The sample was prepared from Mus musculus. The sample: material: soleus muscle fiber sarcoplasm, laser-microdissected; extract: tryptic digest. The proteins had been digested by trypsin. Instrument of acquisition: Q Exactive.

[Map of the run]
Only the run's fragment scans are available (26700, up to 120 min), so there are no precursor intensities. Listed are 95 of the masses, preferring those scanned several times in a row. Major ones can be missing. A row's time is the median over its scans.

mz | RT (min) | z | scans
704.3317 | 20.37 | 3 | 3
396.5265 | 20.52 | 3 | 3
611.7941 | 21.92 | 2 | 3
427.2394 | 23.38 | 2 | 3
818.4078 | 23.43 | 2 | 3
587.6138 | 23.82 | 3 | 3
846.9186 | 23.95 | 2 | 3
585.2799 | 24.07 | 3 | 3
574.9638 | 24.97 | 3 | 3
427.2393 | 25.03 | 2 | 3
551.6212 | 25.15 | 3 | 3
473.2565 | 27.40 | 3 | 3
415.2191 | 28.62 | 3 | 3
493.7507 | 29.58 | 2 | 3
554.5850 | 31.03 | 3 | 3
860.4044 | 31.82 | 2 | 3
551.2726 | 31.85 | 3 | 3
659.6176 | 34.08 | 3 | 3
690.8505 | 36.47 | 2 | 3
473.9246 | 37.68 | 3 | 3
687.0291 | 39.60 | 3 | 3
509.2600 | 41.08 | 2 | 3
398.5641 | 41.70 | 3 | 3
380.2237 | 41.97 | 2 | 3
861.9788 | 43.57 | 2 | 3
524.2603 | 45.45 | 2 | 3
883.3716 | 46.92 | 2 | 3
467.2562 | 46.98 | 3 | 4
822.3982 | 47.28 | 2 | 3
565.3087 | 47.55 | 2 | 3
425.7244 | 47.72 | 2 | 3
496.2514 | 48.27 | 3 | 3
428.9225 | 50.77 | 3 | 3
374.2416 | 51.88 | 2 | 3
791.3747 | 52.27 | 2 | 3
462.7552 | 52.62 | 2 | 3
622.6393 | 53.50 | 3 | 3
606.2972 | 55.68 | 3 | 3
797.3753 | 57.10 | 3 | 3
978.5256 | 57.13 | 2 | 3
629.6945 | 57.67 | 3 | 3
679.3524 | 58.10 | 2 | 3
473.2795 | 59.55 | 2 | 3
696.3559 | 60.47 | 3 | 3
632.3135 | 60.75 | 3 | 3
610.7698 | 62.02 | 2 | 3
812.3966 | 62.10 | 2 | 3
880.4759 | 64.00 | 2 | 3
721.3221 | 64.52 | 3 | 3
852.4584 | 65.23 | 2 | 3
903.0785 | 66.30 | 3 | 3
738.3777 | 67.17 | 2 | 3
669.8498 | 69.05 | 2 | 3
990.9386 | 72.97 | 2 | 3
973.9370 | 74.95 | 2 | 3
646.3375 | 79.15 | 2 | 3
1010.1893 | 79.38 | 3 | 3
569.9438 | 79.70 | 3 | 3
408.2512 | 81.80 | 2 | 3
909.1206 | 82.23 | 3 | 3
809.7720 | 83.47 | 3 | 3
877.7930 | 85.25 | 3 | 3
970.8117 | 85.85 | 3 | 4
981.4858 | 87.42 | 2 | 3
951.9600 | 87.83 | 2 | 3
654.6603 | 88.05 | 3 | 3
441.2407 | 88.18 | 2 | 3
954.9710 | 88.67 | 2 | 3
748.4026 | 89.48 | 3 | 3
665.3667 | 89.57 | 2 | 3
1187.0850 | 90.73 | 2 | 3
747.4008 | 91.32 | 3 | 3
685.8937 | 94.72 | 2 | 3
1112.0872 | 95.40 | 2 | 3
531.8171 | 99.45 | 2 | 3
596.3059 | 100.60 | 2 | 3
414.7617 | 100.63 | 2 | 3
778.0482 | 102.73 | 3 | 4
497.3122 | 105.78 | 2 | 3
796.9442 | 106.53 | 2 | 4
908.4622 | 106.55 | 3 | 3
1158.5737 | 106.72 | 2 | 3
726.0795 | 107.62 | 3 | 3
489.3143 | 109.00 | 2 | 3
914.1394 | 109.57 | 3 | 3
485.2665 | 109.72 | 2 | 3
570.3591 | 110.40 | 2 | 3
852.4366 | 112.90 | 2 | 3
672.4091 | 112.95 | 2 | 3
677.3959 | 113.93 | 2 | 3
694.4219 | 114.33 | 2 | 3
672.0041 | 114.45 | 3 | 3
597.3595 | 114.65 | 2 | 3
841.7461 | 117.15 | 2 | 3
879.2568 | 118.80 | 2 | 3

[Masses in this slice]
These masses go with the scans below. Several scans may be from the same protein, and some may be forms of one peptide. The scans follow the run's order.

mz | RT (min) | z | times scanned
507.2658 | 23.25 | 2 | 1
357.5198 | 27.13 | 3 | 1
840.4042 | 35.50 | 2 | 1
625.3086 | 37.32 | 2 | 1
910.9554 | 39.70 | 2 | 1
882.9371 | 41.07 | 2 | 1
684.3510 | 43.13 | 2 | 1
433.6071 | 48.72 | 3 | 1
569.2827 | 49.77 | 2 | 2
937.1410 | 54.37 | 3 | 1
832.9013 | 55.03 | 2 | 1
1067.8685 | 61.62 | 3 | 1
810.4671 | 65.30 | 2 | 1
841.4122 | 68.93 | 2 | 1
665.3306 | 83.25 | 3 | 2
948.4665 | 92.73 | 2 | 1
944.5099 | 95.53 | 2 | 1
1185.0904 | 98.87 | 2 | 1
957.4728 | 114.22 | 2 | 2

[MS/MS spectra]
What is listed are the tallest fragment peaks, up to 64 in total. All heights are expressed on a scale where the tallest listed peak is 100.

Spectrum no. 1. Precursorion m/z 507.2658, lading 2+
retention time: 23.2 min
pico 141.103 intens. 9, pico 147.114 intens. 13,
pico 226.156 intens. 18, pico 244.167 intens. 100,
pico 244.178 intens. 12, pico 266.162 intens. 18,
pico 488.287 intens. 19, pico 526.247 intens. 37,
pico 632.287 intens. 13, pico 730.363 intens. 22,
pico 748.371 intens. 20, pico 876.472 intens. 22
Peak assignments: y1 (147.114), y2-H2O (226.156), y2 (244.167), b2 (266.162), y4 (488.287), b4 (526.247), y6-H2O (730.363), y6 (748.371), y7 (876.472)
ID: HKEMPFPK
Certainty: 99%
Next best: none
Source protein: Beta-casein (CSN2, P02666, Bos taurus), a common contaminant

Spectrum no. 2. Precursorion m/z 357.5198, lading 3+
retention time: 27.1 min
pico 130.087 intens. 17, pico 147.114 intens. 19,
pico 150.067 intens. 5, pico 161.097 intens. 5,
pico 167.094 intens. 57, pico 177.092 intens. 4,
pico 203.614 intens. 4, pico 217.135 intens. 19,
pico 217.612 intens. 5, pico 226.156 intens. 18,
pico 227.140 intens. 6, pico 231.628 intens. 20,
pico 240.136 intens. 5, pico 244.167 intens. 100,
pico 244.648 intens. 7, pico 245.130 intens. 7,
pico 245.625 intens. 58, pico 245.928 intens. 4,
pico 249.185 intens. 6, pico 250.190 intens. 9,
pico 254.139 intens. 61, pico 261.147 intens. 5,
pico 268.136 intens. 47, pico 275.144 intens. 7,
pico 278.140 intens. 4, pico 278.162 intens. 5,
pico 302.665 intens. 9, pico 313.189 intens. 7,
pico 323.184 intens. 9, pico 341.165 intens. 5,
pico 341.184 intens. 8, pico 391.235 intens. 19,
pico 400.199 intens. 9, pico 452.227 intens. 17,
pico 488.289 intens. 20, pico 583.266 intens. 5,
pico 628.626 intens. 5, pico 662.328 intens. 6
Relative to scan 1, this peptide measures about 57.02 Da heavier. Shared peaks include scan 1's y1, y2 and y4. Moved by the same mass: scan 1's b2 to 323.184, b4 to 583.266.
Peak assignments: y1-NH3 (130.087), y1 (147.114), a1 (167.094), int. PF-CO (217.135), b3-H2O²⁺ (217.612), y2-H2O (226.156), y2-NH3 (227.140), y2 (244.167), y4²⁺ (244.648), int. PF (245.130), b2 (323.184), y3 (391.235), b3 (452.227), y4 (488.289), b4 (583.266)
ID: (cam)-HKEMPFPK
Certainty: 50%
Next best: H(cam)KEMPFPK - 20%; HK(cam)EMPFPK - 5%; none of these - 25%
The doubt is over which residue is modified.
Source protein: Beta-casein (CSN2, P02666, Bos taurus), a common contaminant, if the peptide is right

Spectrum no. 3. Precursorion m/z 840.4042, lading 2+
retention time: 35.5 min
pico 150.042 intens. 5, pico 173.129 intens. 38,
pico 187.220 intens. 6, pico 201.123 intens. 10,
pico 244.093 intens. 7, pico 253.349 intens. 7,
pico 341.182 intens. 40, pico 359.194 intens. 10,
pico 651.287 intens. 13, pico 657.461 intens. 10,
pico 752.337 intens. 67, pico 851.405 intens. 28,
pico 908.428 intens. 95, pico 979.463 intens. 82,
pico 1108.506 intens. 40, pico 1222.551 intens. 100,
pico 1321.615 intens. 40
Peak assignments: a2 (173.129), b2 (201.123), int. NE (244.093), b4-H2O (341.182), b4 (359.194), y5 (651.287), y6 (752.337), y7 (851.405), y8 (908.428), y9 (979.463), y10 (1108.506), y11 (1222.551), y12 (1321.615)
ID: TVSAVNEAGVTTC(cam)NTR
Certainty: 99%
Next best: none
Source protein: Myotilin (Myot, Q9JIF9)

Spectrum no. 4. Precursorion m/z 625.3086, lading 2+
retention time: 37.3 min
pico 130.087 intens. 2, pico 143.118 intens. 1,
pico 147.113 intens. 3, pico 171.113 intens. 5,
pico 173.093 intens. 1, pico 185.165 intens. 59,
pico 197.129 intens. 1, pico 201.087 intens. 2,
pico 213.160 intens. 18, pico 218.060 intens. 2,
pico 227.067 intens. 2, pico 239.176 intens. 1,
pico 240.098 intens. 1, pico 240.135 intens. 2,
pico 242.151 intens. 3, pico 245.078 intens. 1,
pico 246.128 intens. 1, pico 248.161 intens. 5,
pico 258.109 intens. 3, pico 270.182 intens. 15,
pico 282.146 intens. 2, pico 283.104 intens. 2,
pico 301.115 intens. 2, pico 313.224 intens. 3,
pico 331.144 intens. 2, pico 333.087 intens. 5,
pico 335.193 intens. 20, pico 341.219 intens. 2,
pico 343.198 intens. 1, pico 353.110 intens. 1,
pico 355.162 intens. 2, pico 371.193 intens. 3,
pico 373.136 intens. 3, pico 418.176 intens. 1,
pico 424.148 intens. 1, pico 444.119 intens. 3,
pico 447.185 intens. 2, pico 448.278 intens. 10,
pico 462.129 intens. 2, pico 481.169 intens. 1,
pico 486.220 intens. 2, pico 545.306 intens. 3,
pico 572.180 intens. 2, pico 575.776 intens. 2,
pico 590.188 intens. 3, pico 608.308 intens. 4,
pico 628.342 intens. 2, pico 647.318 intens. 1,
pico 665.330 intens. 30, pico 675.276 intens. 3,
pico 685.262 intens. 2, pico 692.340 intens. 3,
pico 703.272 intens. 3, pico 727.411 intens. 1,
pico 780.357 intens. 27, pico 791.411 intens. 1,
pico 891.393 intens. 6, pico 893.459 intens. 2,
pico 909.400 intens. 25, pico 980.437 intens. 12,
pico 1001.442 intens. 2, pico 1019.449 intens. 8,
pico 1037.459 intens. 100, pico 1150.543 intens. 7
Peak assignments: y1-NH3 (130.087), int. LG-CO (143.118), y1 (147.113), int. LG (171.113), int. AE-CO (173.093), a2 (185.165), int. AE (201.087), b2 (213.160), int. GC(cam) (218.060), int. ED-H2O (227.067), int. GAE-H2O (240.098), int. LGA (242.151), int. ED (245.078), y2 (248.161), int. GAE (258.109), b3 (270.182), a4 (313.224), int. GC(cam)I (331.144), int. DGC(cam) (333.087), y3 (335.193), b4 (341.219), int. LGAE (371.193), int. GAED (373.136), int. GC(cam)IS (418.176), y4 (448.278), int. EDGC(cam) (462.129), y11²⁺ (575.776), y5 (608.308), y6-H2O (647.318), y6 (665.330), y7 (780.357), y8-H2O (891.393), y8 (909.400), y9 (980.437), y10-H2O (1019.449), y10 (1037.459), y11 (1150.543)
ID: VLGAEDGC(cam)ISTK
Certainty: 99%
Next best: none
Source protein: Troponin C, slow skeletal and cardiac muscles (Tnnc1, P19123)

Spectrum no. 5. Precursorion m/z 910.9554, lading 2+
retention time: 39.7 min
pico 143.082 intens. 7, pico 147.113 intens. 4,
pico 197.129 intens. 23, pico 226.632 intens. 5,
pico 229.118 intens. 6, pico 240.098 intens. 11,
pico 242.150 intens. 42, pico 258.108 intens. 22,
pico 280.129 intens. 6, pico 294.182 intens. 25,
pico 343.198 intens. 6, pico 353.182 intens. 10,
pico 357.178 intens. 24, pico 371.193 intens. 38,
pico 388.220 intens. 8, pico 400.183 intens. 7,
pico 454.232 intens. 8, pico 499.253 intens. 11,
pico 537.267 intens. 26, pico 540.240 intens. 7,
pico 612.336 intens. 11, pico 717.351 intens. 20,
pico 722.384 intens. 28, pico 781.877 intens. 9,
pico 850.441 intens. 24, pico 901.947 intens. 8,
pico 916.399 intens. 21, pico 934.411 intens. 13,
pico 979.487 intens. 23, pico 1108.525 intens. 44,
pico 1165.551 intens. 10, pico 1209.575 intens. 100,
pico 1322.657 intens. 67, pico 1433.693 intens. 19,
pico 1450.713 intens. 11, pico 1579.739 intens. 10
Peak assignments: b2 (143.082), y1 (147.113), int. VE (229.118), int. EQ-H2O (240.098), b3 (242.150), int. EQ (258.108), y2 (294.182), a4 (343.198), b4-H2O (353.182), int. VEQ (357.178), b4 (371.193), b5 (499.253), y4 (537.267), b6 (612.336), y11-NH3²⁺ (717.351), y5 (722.384), y12-NH3²⁺ (781.877), y6 (850.441), precursor-H2O²⁺ (901.947), y7 (979.487), y8 (1108.525), y9 (1209.575), y10 (1322.657), y11-NH3 (1433.693), y11 (1450.713)
ID: AAVEQLTEEQK(cam)NEFK
Certainty: 75%
Next best: none of these - 25%
Source protein: Troponin C, slow skeletal and cardiac muscles (Tnnc1, P19123), if the peptide is right

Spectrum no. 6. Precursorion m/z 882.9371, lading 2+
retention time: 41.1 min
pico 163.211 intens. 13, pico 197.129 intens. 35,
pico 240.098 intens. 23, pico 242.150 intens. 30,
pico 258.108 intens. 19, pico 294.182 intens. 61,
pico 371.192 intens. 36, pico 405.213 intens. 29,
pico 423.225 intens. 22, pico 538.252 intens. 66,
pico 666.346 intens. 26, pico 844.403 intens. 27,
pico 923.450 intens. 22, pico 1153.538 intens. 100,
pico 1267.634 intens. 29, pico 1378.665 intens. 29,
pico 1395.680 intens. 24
Peak assignments: int. EQ-H2O (240.098), b3 (242.150), int. EQ (258.108), y2 (294.182), b4 (371.192), y3-H2O (405.213), y3 (423.225), y4 (538.252), y5 (666.346), y7 (923.450), y9 (1153.538)
ID: AAVEQLTEEQKN(deam)EFK
Certainty: 99%
Next best: none
Source protein: Troponin C, slow skeletal and cardiac muscles (Tnnc1, P19123)

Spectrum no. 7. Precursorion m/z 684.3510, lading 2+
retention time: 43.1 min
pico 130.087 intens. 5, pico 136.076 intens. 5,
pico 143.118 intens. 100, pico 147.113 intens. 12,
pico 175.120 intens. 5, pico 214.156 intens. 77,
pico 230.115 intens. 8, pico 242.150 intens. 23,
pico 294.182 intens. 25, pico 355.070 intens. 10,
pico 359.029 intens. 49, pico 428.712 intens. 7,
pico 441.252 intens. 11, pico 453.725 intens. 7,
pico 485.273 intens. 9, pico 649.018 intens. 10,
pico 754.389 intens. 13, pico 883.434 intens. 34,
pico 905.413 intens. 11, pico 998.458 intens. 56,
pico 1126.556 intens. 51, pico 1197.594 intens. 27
Peak assignments: y1-NH3 (130.087), a1 (143.118), y1 (147.113), a2 (214.156), b2 (242.150), y2 (294.182), b8²⁺ (428.712), y3 (441.252), b4 (485.273), y7 (754.389), y8 (883.434), y9 (998.458), y10 (1126.556), y11 (1197.594)
ID: (cam)-IAKDEGANAFFK
Certainty: 85%
Next best: none of these - 15%
Source protein: ADP/ATP translocase 1 (Slc25a4, P48962)

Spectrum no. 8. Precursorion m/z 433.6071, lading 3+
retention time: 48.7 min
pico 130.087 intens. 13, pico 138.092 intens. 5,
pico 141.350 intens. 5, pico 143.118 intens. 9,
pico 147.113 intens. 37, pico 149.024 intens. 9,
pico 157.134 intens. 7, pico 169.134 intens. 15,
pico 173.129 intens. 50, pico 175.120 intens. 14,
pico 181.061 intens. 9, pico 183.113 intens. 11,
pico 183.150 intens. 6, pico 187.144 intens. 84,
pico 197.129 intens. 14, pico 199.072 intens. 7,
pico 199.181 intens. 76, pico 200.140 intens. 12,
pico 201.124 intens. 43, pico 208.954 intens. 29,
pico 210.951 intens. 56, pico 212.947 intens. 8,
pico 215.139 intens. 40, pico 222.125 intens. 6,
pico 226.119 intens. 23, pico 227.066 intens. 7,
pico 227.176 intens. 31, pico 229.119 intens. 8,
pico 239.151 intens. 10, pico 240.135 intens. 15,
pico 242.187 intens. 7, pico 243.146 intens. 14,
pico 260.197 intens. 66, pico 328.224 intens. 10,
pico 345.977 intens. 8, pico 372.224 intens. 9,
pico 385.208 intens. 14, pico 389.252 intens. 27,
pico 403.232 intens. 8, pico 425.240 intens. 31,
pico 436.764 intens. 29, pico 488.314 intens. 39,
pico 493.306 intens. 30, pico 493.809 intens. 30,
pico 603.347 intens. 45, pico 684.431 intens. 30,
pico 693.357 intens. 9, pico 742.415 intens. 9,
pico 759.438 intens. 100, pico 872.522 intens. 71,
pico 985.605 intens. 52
Peak assignments: y1-NH3 (130.087), y1 (147.113), a2 (173.129), b2-H2O (183.113), int. TL-CO (187.144), int. TL-H2O (197.129), int. LL-CO (199.181), b2 (201.124), int. TL (215.139), int. LL (227.176), int. NK (243.146), int. TLL (328.224), y3-NH3 (372.224), int. IK(fo)D (385.208), y3 (389.252), y7²⁺ (436.764), y4 (488.314), y8²⁺ (493.306), y8²⁺ isotope (493.809), y5 (603.347), y6-NH3 (742.415), y6 (759.438), y7 (872.522), y8 (985.605)
ID: VTLLIK(fo)DVNKK
Certainty: 90%
Next best: none
Source protein: Myotilin (Myot, Q9JIF9)

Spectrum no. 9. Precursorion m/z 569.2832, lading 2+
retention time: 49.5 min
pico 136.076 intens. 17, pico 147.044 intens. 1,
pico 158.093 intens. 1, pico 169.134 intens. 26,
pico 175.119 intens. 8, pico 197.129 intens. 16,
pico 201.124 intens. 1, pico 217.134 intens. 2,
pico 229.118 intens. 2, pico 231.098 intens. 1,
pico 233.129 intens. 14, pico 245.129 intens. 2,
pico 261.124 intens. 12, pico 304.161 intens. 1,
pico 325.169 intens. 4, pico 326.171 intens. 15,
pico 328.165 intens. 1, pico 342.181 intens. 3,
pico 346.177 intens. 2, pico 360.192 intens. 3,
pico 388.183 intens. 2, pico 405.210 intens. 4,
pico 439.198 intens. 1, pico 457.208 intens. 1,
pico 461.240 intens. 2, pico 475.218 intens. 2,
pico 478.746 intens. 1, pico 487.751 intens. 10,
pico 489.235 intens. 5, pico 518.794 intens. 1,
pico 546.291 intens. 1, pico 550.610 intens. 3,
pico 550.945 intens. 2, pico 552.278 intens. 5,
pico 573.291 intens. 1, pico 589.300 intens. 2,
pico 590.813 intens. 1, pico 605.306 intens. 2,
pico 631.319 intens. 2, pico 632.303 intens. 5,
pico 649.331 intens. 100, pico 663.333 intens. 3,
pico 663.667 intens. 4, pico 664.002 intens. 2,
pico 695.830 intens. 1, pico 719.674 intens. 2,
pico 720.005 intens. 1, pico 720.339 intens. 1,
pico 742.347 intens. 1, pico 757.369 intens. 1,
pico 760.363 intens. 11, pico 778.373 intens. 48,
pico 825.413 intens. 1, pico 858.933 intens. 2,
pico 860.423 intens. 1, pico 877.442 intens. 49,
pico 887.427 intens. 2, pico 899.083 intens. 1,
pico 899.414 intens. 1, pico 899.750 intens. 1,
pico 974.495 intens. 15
Peak assignments: y1-NH3 (158.093), y1 (175.119), b2-CH4SO (197.129), int. VT(fo)-CO (201.124), int. ML-CO (217.134), int. VT(fo) (229.118), int. TE (231.098), a2 (233.129), int. ML (245.129), b2 (261.124), y2 (304.161), y5²⁺ (325.169), int. MLT-H2O (328.165), b3-H2O (342.181), int. MLT (346.177), b3 (360.192), y3-NH3 (388.183), y3 (405.210), a4 (461.240), int. T(fo)MLT (475.218), b4 (489.235), y5-H2O (631.319), y5-NH3 (632.303), y5 (649.331), y6-H2O (760.363), y6 (778.373), y7-NH3 (860.423), y7 (877.442)
ID: LM(ox)VT(fo)MLTER
Certainty: 90%
Next best: none
Source protein: Liprin-alpha-3 (Ppfia3, P60469)

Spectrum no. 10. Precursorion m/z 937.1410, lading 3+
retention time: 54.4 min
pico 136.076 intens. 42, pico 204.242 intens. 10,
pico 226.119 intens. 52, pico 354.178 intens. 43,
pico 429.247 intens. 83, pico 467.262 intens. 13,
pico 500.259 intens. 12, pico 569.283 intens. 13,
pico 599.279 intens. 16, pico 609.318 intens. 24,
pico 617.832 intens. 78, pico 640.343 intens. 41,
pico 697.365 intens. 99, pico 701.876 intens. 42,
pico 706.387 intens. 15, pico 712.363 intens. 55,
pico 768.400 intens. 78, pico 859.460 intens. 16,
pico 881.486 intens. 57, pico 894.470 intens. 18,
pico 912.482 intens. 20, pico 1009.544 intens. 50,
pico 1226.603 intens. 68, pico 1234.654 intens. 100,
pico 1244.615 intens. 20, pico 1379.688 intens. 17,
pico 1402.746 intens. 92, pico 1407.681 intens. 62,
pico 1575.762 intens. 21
Peak assignments: immonium Y (136.076), int. PQ (226.119), int. PQQ (354.178), y4 (429.247), int. PQQL (467.262), b10²⁺ (500.259), b6 (599.279), y12-NH3²⁺ (609.318), y12²⁺ (617.832), y6 (640.343), y7 (697.365), y14²⁺ (701.876), b7 (712.363), y8 (768.400), y9 (881.486), b9-H2O (894.470), b9 (912.482), y10 (1009.544), b13-H2O (1226.603), y12 (1234.654), b13 (1244.615), a14 (1379.688), y14 (1402.746), b14 (1407.681), b16 (1575.762)
ID: STVSSHITVSSSAYPAPQQLAGPNPGQK
Certainty: 90%
Next best: none
Source protein: Myotilin (Myot, Q9JIF9)

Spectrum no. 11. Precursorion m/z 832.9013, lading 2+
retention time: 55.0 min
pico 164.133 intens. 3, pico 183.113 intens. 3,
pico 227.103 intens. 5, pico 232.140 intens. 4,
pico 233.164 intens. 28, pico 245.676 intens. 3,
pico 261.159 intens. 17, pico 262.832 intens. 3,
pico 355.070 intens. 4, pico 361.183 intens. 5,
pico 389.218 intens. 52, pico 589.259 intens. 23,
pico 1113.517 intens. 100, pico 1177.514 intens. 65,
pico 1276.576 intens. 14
Peak assignments: int. PE (227.103), y2 (232.140), a2 (233.164), b2 (261.159), y3 (361.183), b3 (389.218), y10²⁺ (589.259), y10-CH4SO (1113.517), y10 (1177.514), y11 (1276.576)
ID: FIQVPENM(ox)SIEEGR
Certainty: 90%
Next best: none
Source protein: Myotilin (Myot, Q9JIF9)

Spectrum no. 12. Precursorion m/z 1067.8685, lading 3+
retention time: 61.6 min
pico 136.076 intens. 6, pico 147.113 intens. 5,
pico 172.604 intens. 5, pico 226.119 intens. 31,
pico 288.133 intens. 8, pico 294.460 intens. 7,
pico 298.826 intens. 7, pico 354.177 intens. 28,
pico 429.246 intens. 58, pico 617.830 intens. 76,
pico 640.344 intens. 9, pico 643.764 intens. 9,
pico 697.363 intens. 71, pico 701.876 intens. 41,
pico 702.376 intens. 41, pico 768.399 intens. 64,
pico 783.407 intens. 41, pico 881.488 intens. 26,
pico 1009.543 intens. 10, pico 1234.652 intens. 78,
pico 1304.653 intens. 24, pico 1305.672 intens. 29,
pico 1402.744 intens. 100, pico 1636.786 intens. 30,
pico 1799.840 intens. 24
Relative to scan 10, this peptide measures about 392.18 Da heavier. The peaks in common include that scan's y7, y8, y9, y10, y12, y12²⁺, y14 and y14²⁺. Moved by the same mass: that scan's b9 to 1304.653 (b13 here), b13 to 1636.786 (b17 here), b14 to 1799.840 (b18 here).
Peak assignments: immonium Y (136.076), y1 (147.113), int. PQ (226.119), b3-H2O (288.133), int. PQQ (354.177), y4 (429.246), y12²⁺ (617.830), y6 (640.344), y7 (697.363), y14²⁺ (701.876), y14²⁺ isotope (702.376), y8 (768.399), y15²⁺ (783.407), y9 (881.488), y10 (1009.543), y12 (1234.652), b13 (1304.653), y14 (1402.744), b17 (1636.786), b18 (1799.840)
ID: FSASSTVSSHITVSSSAYPAPQQLAGPNPGQK
Certainty: 90%
Next best: none
Source protein: Myotilin (Myot, Q9JIF9)

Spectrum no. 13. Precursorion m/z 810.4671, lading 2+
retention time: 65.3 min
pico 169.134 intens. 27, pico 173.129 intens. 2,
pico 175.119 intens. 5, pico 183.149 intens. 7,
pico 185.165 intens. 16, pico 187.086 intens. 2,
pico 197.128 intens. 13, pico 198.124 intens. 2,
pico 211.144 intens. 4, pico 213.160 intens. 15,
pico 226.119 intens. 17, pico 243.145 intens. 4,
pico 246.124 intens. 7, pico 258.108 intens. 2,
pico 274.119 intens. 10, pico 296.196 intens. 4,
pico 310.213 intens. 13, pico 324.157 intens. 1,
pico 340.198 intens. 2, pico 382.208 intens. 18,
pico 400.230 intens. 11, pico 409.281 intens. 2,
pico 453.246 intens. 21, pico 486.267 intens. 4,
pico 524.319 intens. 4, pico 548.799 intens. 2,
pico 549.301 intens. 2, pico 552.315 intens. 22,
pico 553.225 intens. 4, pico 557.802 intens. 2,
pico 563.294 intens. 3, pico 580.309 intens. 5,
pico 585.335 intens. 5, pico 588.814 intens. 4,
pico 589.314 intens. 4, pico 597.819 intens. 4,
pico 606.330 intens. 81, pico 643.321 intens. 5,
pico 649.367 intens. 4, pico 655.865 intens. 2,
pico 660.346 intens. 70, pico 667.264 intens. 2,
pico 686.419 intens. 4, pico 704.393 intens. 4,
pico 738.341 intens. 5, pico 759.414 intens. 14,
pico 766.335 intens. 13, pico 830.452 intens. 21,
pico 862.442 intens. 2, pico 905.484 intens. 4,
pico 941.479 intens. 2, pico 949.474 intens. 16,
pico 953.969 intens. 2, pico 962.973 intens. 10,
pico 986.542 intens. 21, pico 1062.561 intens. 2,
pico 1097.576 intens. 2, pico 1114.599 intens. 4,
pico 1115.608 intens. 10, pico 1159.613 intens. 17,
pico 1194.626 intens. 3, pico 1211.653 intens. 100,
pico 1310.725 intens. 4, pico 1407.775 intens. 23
Peak assignments: int. PV-CO (169.134), y1 (175.119), int. LP-CO (183.149), a2 (185.165), int. PV (197.128), int. PQ-CO (198.124), int. LP (211.144), b2 (213.160), int. PQ (226.119), b3 (310.213), int. PQK(fo) (382.208), y3 (400.230), b4 (409.281), int. PQK(fo)A (453.246), int. PQK(fo)AV (552.315), y9²⁺ (557.802), y4 (563.294), y10-NH3²⁺ (597.819), y10²⁺ (606.330), y5-NH3 (643.321), int. PVPQK(fo)A (649.367), y11²⁺ (655.865), y5 (660.346), y12²⁺ (704.393), y6 (759.414), y7 (830.452), y8 (986.542), y9-NH3 (1097.576), y9 (1114.599), y10-NH3 (1194.626), y10 (1211.653), y11 (1310.725), y12 (1407.775)
ID: VLPVPQK(fo)AVPYPQR
Certainty: 90%
Next best: none
Source protein: Beta-casein (CSN2, P02666, Bos taurus), a common contaminant

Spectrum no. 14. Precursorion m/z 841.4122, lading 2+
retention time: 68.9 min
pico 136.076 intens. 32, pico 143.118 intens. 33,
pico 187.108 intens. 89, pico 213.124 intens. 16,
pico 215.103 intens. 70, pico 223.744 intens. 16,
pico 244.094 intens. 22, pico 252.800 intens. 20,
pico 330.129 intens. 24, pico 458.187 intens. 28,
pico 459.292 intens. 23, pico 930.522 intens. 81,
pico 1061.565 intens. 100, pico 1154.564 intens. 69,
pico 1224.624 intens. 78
Peak assignments: immonium Y (136.076), a2 (187.108), b2 (215.103), int. DGA (244.094), b3 (330.129), b5 (458.187), y4 (459.292), y8 (930.522), y9 (1061.565), y10 (1224.624)
ID: DVDGAYMTK(fo)VDLQAK
Certainty: 35%
Next best: none of these - 65%
Source protein: Keratin, type II cytoskeletal 1 (KRT1, P04264, Homo sapiens) (or a close relative), a common contaminant, if the peptide is right

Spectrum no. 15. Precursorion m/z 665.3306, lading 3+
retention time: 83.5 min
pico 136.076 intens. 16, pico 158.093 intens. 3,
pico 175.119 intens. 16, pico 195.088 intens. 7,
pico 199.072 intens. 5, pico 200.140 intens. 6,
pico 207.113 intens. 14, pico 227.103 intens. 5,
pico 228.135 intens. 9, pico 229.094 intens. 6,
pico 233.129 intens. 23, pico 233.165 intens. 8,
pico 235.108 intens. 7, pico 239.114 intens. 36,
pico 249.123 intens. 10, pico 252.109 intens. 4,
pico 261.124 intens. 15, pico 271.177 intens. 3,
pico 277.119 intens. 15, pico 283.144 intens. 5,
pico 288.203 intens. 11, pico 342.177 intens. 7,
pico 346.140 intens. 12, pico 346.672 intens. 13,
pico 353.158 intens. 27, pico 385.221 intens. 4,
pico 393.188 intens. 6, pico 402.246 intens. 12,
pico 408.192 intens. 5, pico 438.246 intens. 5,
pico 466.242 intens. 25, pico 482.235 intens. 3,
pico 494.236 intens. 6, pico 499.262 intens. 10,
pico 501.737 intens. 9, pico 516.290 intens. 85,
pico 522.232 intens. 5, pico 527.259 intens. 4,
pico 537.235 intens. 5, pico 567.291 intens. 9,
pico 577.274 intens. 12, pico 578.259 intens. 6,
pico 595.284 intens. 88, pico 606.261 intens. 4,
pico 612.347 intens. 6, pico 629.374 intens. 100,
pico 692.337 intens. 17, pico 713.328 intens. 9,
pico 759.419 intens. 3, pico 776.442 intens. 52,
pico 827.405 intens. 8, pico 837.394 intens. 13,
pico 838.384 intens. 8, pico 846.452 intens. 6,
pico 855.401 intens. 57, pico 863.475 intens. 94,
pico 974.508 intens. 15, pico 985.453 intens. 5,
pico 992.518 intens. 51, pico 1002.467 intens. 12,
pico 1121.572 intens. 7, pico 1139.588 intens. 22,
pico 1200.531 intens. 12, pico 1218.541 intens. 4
Peak assignments: immonium Y (136.076), y1-NH3 (158.093), y1 (175.119), int. NL-CO (200.140), int. SF-CO (207.113), int. EP (227.103), int. NL (228.135), int. NN (229.094), int. PY-CO (233.129), int. SF (235.108), b2 (239.114), int. FE-CO (249.123), int. HN (252.109), int. PY (261.124), y2-NH3 (271.177), int. FE (277.119), y2 (288.203), int. INN (342.177), b6²⁺ (346.672), b3 (353.158), y3-NH3 (385.221), y3 (402.246), int. PYF (408.192), a4 (438.246), b4 (466.242), int. HNLE (494.236), y4-NH3 (499.262), b8²⁺ (501.737), y4 (516.290), int. EPYF (537.235), a5 (567.291), b5-H2O (577.274), b5-NH3 (578.259), b5 (595.284), y5-NH3 (612.347), y5 (629.374), b6 (692.337), y6-NH3 (759.419), y6 (776.442), a7 (827.405), b7-H2O (837.394), y7-NH3 (846.452), b7 (855.401), y7 (863.475), y8-H2O (974.508), y8 (992.518), b8 (1002.467), y9-H2O (1121.572), y9 (1139.588), b10-H2O (1200.531), b10 (1218.541)
ID: THNLEPYFESFINNLR
Certainty: 99%
Next best: none
Source protein: Keratin, type II cytoskeletal 1 (KRT1, P04264, Homo sapiens) (or a close relative), a common contaminant

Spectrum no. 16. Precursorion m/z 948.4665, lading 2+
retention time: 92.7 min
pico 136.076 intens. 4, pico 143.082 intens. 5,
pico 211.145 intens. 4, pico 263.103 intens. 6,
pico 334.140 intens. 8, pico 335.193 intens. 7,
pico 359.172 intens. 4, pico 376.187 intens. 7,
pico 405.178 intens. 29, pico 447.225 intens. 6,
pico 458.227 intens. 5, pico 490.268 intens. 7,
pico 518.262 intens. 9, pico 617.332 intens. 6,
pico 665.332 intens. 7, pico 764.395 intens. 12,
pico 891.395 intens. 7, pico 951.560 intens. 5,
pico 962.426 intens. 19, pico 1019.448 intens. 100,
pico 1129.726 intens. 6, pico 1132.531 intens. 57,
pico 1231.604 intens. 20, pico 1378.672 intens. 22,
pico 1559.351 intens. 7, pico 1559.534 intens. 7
Peak assignments: b2 (143.082), int. FD (263.103), int. AFD (334.140), y3 (335.193), int. FDI (376.187), b4 (405.178), int. AFDI (447.225), a5 (490.268), b5 (518.262), b6 (665.332), b7 (764.395), y8 (891.395), y9 (962.426), y10 (1019.448), y11 (1132.531), b12 (1231.604), y13 (1378.672)
ID: AAFDIFVLGAED(-h2o)GC(cam)ISTK
Certainty: 65%
Next best: AAFDIFVLGAE(-h2o)DGC(cam)ISTK - 25%; none of these - 10%
The doubt is over which residue is modified.
Source protein: Troponin C, slow skeletal and cardiac muscles (Tnnc1, P19123)

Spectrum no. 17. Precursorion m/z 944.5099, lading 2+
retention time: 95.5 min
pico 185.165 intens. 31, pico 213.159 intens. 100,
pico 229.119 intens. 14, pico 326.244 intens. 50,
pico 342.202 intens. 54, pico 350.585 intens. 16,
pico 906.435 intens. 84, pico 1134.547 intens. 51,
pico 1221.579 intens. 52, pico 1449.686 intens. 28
Peak assignments: a2 (185.165), b2 (213.159), int. LD (229.119), b3 (326.244), int. LLD (342.202), y8 (906.435), y10 (1134.547), y11 (1221.579), y13 (1449.686)
ID: LVLLDLSDISC(cam)VQDVAK
Certainty: 90%
Next best: none
Source protein: Dehydrogenase/reductase SDR family member 7C (Dhrs7c, Q8CHS7)

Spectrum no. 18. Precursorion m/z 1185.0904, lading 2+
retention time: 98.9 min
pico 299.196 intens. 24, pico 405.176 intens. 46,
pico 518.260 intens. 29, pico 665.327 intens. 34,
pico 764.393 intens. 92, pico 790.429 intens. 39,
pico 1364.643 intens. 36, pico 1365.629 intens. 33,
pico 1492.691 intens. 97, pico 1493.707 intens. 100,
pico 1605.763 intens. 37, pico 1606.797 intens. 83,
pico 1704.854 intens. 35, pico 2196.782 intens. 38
Peak assignments: b4 (405.176), b5 (518.260), b6 (665.327), b7 (764.393), y7 (790.429), y12 (1364.643), y14 (1492.691), y14 isotope (1493.707), y15 (1605.763), y16 (1704.854)
ID: AAFDIFVLGAEDGC(cam)ISTK(fo)ELGK
Certainty: 35%
Next best: none of these - 65%
Source protein: Troponin C, slow skeletal and cardiac muscles (Tnnc1, P19123), if the peptide is right

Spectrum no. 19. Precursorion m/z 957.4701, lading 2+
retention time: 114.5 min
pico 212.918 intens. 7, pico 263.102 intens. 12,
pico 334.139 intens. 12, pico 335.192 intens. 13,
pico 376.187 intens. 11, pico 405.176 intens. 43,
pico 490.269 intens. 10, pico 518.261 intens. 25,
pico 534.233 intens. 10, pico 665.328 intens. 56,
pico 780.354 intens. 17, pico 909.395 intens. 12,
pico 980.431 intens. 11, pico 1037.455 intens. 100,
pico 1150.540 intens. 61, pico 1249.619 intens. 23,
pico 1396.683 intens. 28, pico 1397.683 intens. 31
Relative to scan 4, this peptide measures about 664.32 Da heavier. Shared peaks include that scan's y3, y7, y8, y9, y10 and y11.
Peak assignments: int. FD (263.102), int. AFD (334.139), y3 (335.192), int. FDI (376.187), b4 (405.176), a5 (490.269), b5 (518.261), b6 (665.328), y7 (780.354), y8 (909.395), y9 (980.431), y10 (1037.455), y11 (1150.540), b12 (1249.619), y13 (1396.683), y13 isotope (1397.683)
ID: AAFDIFVLGAEDGC(cam)ISTK
Certainty: 99%
Next best: none
Source protein: Troponin C, slow skeletal and cardiac muscles (Tnnc1, P19123)

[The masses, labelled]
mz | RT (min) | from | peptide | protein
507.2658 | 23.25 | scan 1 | HKEMPFPK | CSN2 of Bos taurus, a contaminant
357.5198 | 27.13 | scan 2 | (cam)-HKEMPFPK (uncertain) | CSN2 of Bos taurus, a contaminant, if the peptide is right
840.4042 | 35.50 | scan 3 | TVSAVNEAGVTTC(cam)NTR | Myot
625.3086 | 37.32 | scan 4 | VLGAEDGC(cam)ISTK | Tnnc1
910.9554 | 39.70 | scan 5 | AAVEQLTEEQK(cam)NEFK (uncertain) | Tnnc1, if the peptide is right
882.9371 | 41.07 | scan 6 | AAVEQLTEEQKN(deam)EFK | Tnnc1
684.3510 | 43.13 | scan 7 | (cam)-IAKDEGANAFFK | Slc25a4
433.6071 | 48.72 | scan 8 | VTLLIK(fo)DVNKK | Myot
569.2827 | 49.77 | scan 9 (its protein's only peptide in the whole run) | LM(ox)VT(fo)MLTER | Ppfia3 (rests on one peptide)
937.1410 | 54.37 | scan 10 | STVSSHITVSSSAYPAPQQLAGPNPGQK | Myot
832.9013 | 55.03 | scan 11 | FIQVPENM(ox)SIEEGR | Myot
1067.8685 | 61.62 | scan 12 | FSASSTVSSHITVSSSAYPAPQQLAGPNPGQK | Myot
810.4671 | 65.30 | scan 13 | VLPVPQK(fo)AVPYPQR | CSN2 of Bos taurus, a contaminant
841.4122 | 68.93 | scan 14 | DVDGAYMTK(fo)VDLQAK (only a guess) | KRT1 of Homo sapiens (or a close relative), a contaminant, if the peptide is right
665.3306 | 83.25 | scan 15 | THNLEPYFESFINNLR | KRT1 of Homo sapiens (or a close relative), a contaminant
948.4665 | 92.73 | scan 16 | AAFDIFVLGAED(-h2o)GC(cam)ISTK (site uncertain) | Tnnc1
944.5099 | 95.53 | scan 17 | LVLLDLSDISC(cam)VQDVAK | Dhrs7c
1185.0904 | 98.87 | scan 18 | AAFDIFVLGAEDGC(cam)ISTK(fo)ELGK (only a guess) | Tnnc1, if the peptide is right
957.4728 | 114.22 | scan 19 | AAFDIFVLGAEDGC(cam)ISTK | Tnnc1

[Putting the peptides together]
- Scans 1 and 13: 2 peptides of Beta-casein (CSN2, P02666, Bos taurus), a common contaminant. These scans cover residues 121-128 and 185-198 of its 224 residues. Scan 2 may belong here too.
- Scans 3, 8, 10, 11 and 12: 5 peptides of Myotilin (Myot, Q9JIF9). These scans cover residues 52-83, 250-263, 404-414 and 420-435 of its 496 residues.
- Scans 4, 6, 16 and 19: 3 peptides of Troponin C, slow skeletal and cardiac muscles (Tnnc1, P19123). These scans cover residues 7-39 of its 161 residues. Scans 5 and 18 may belong here too.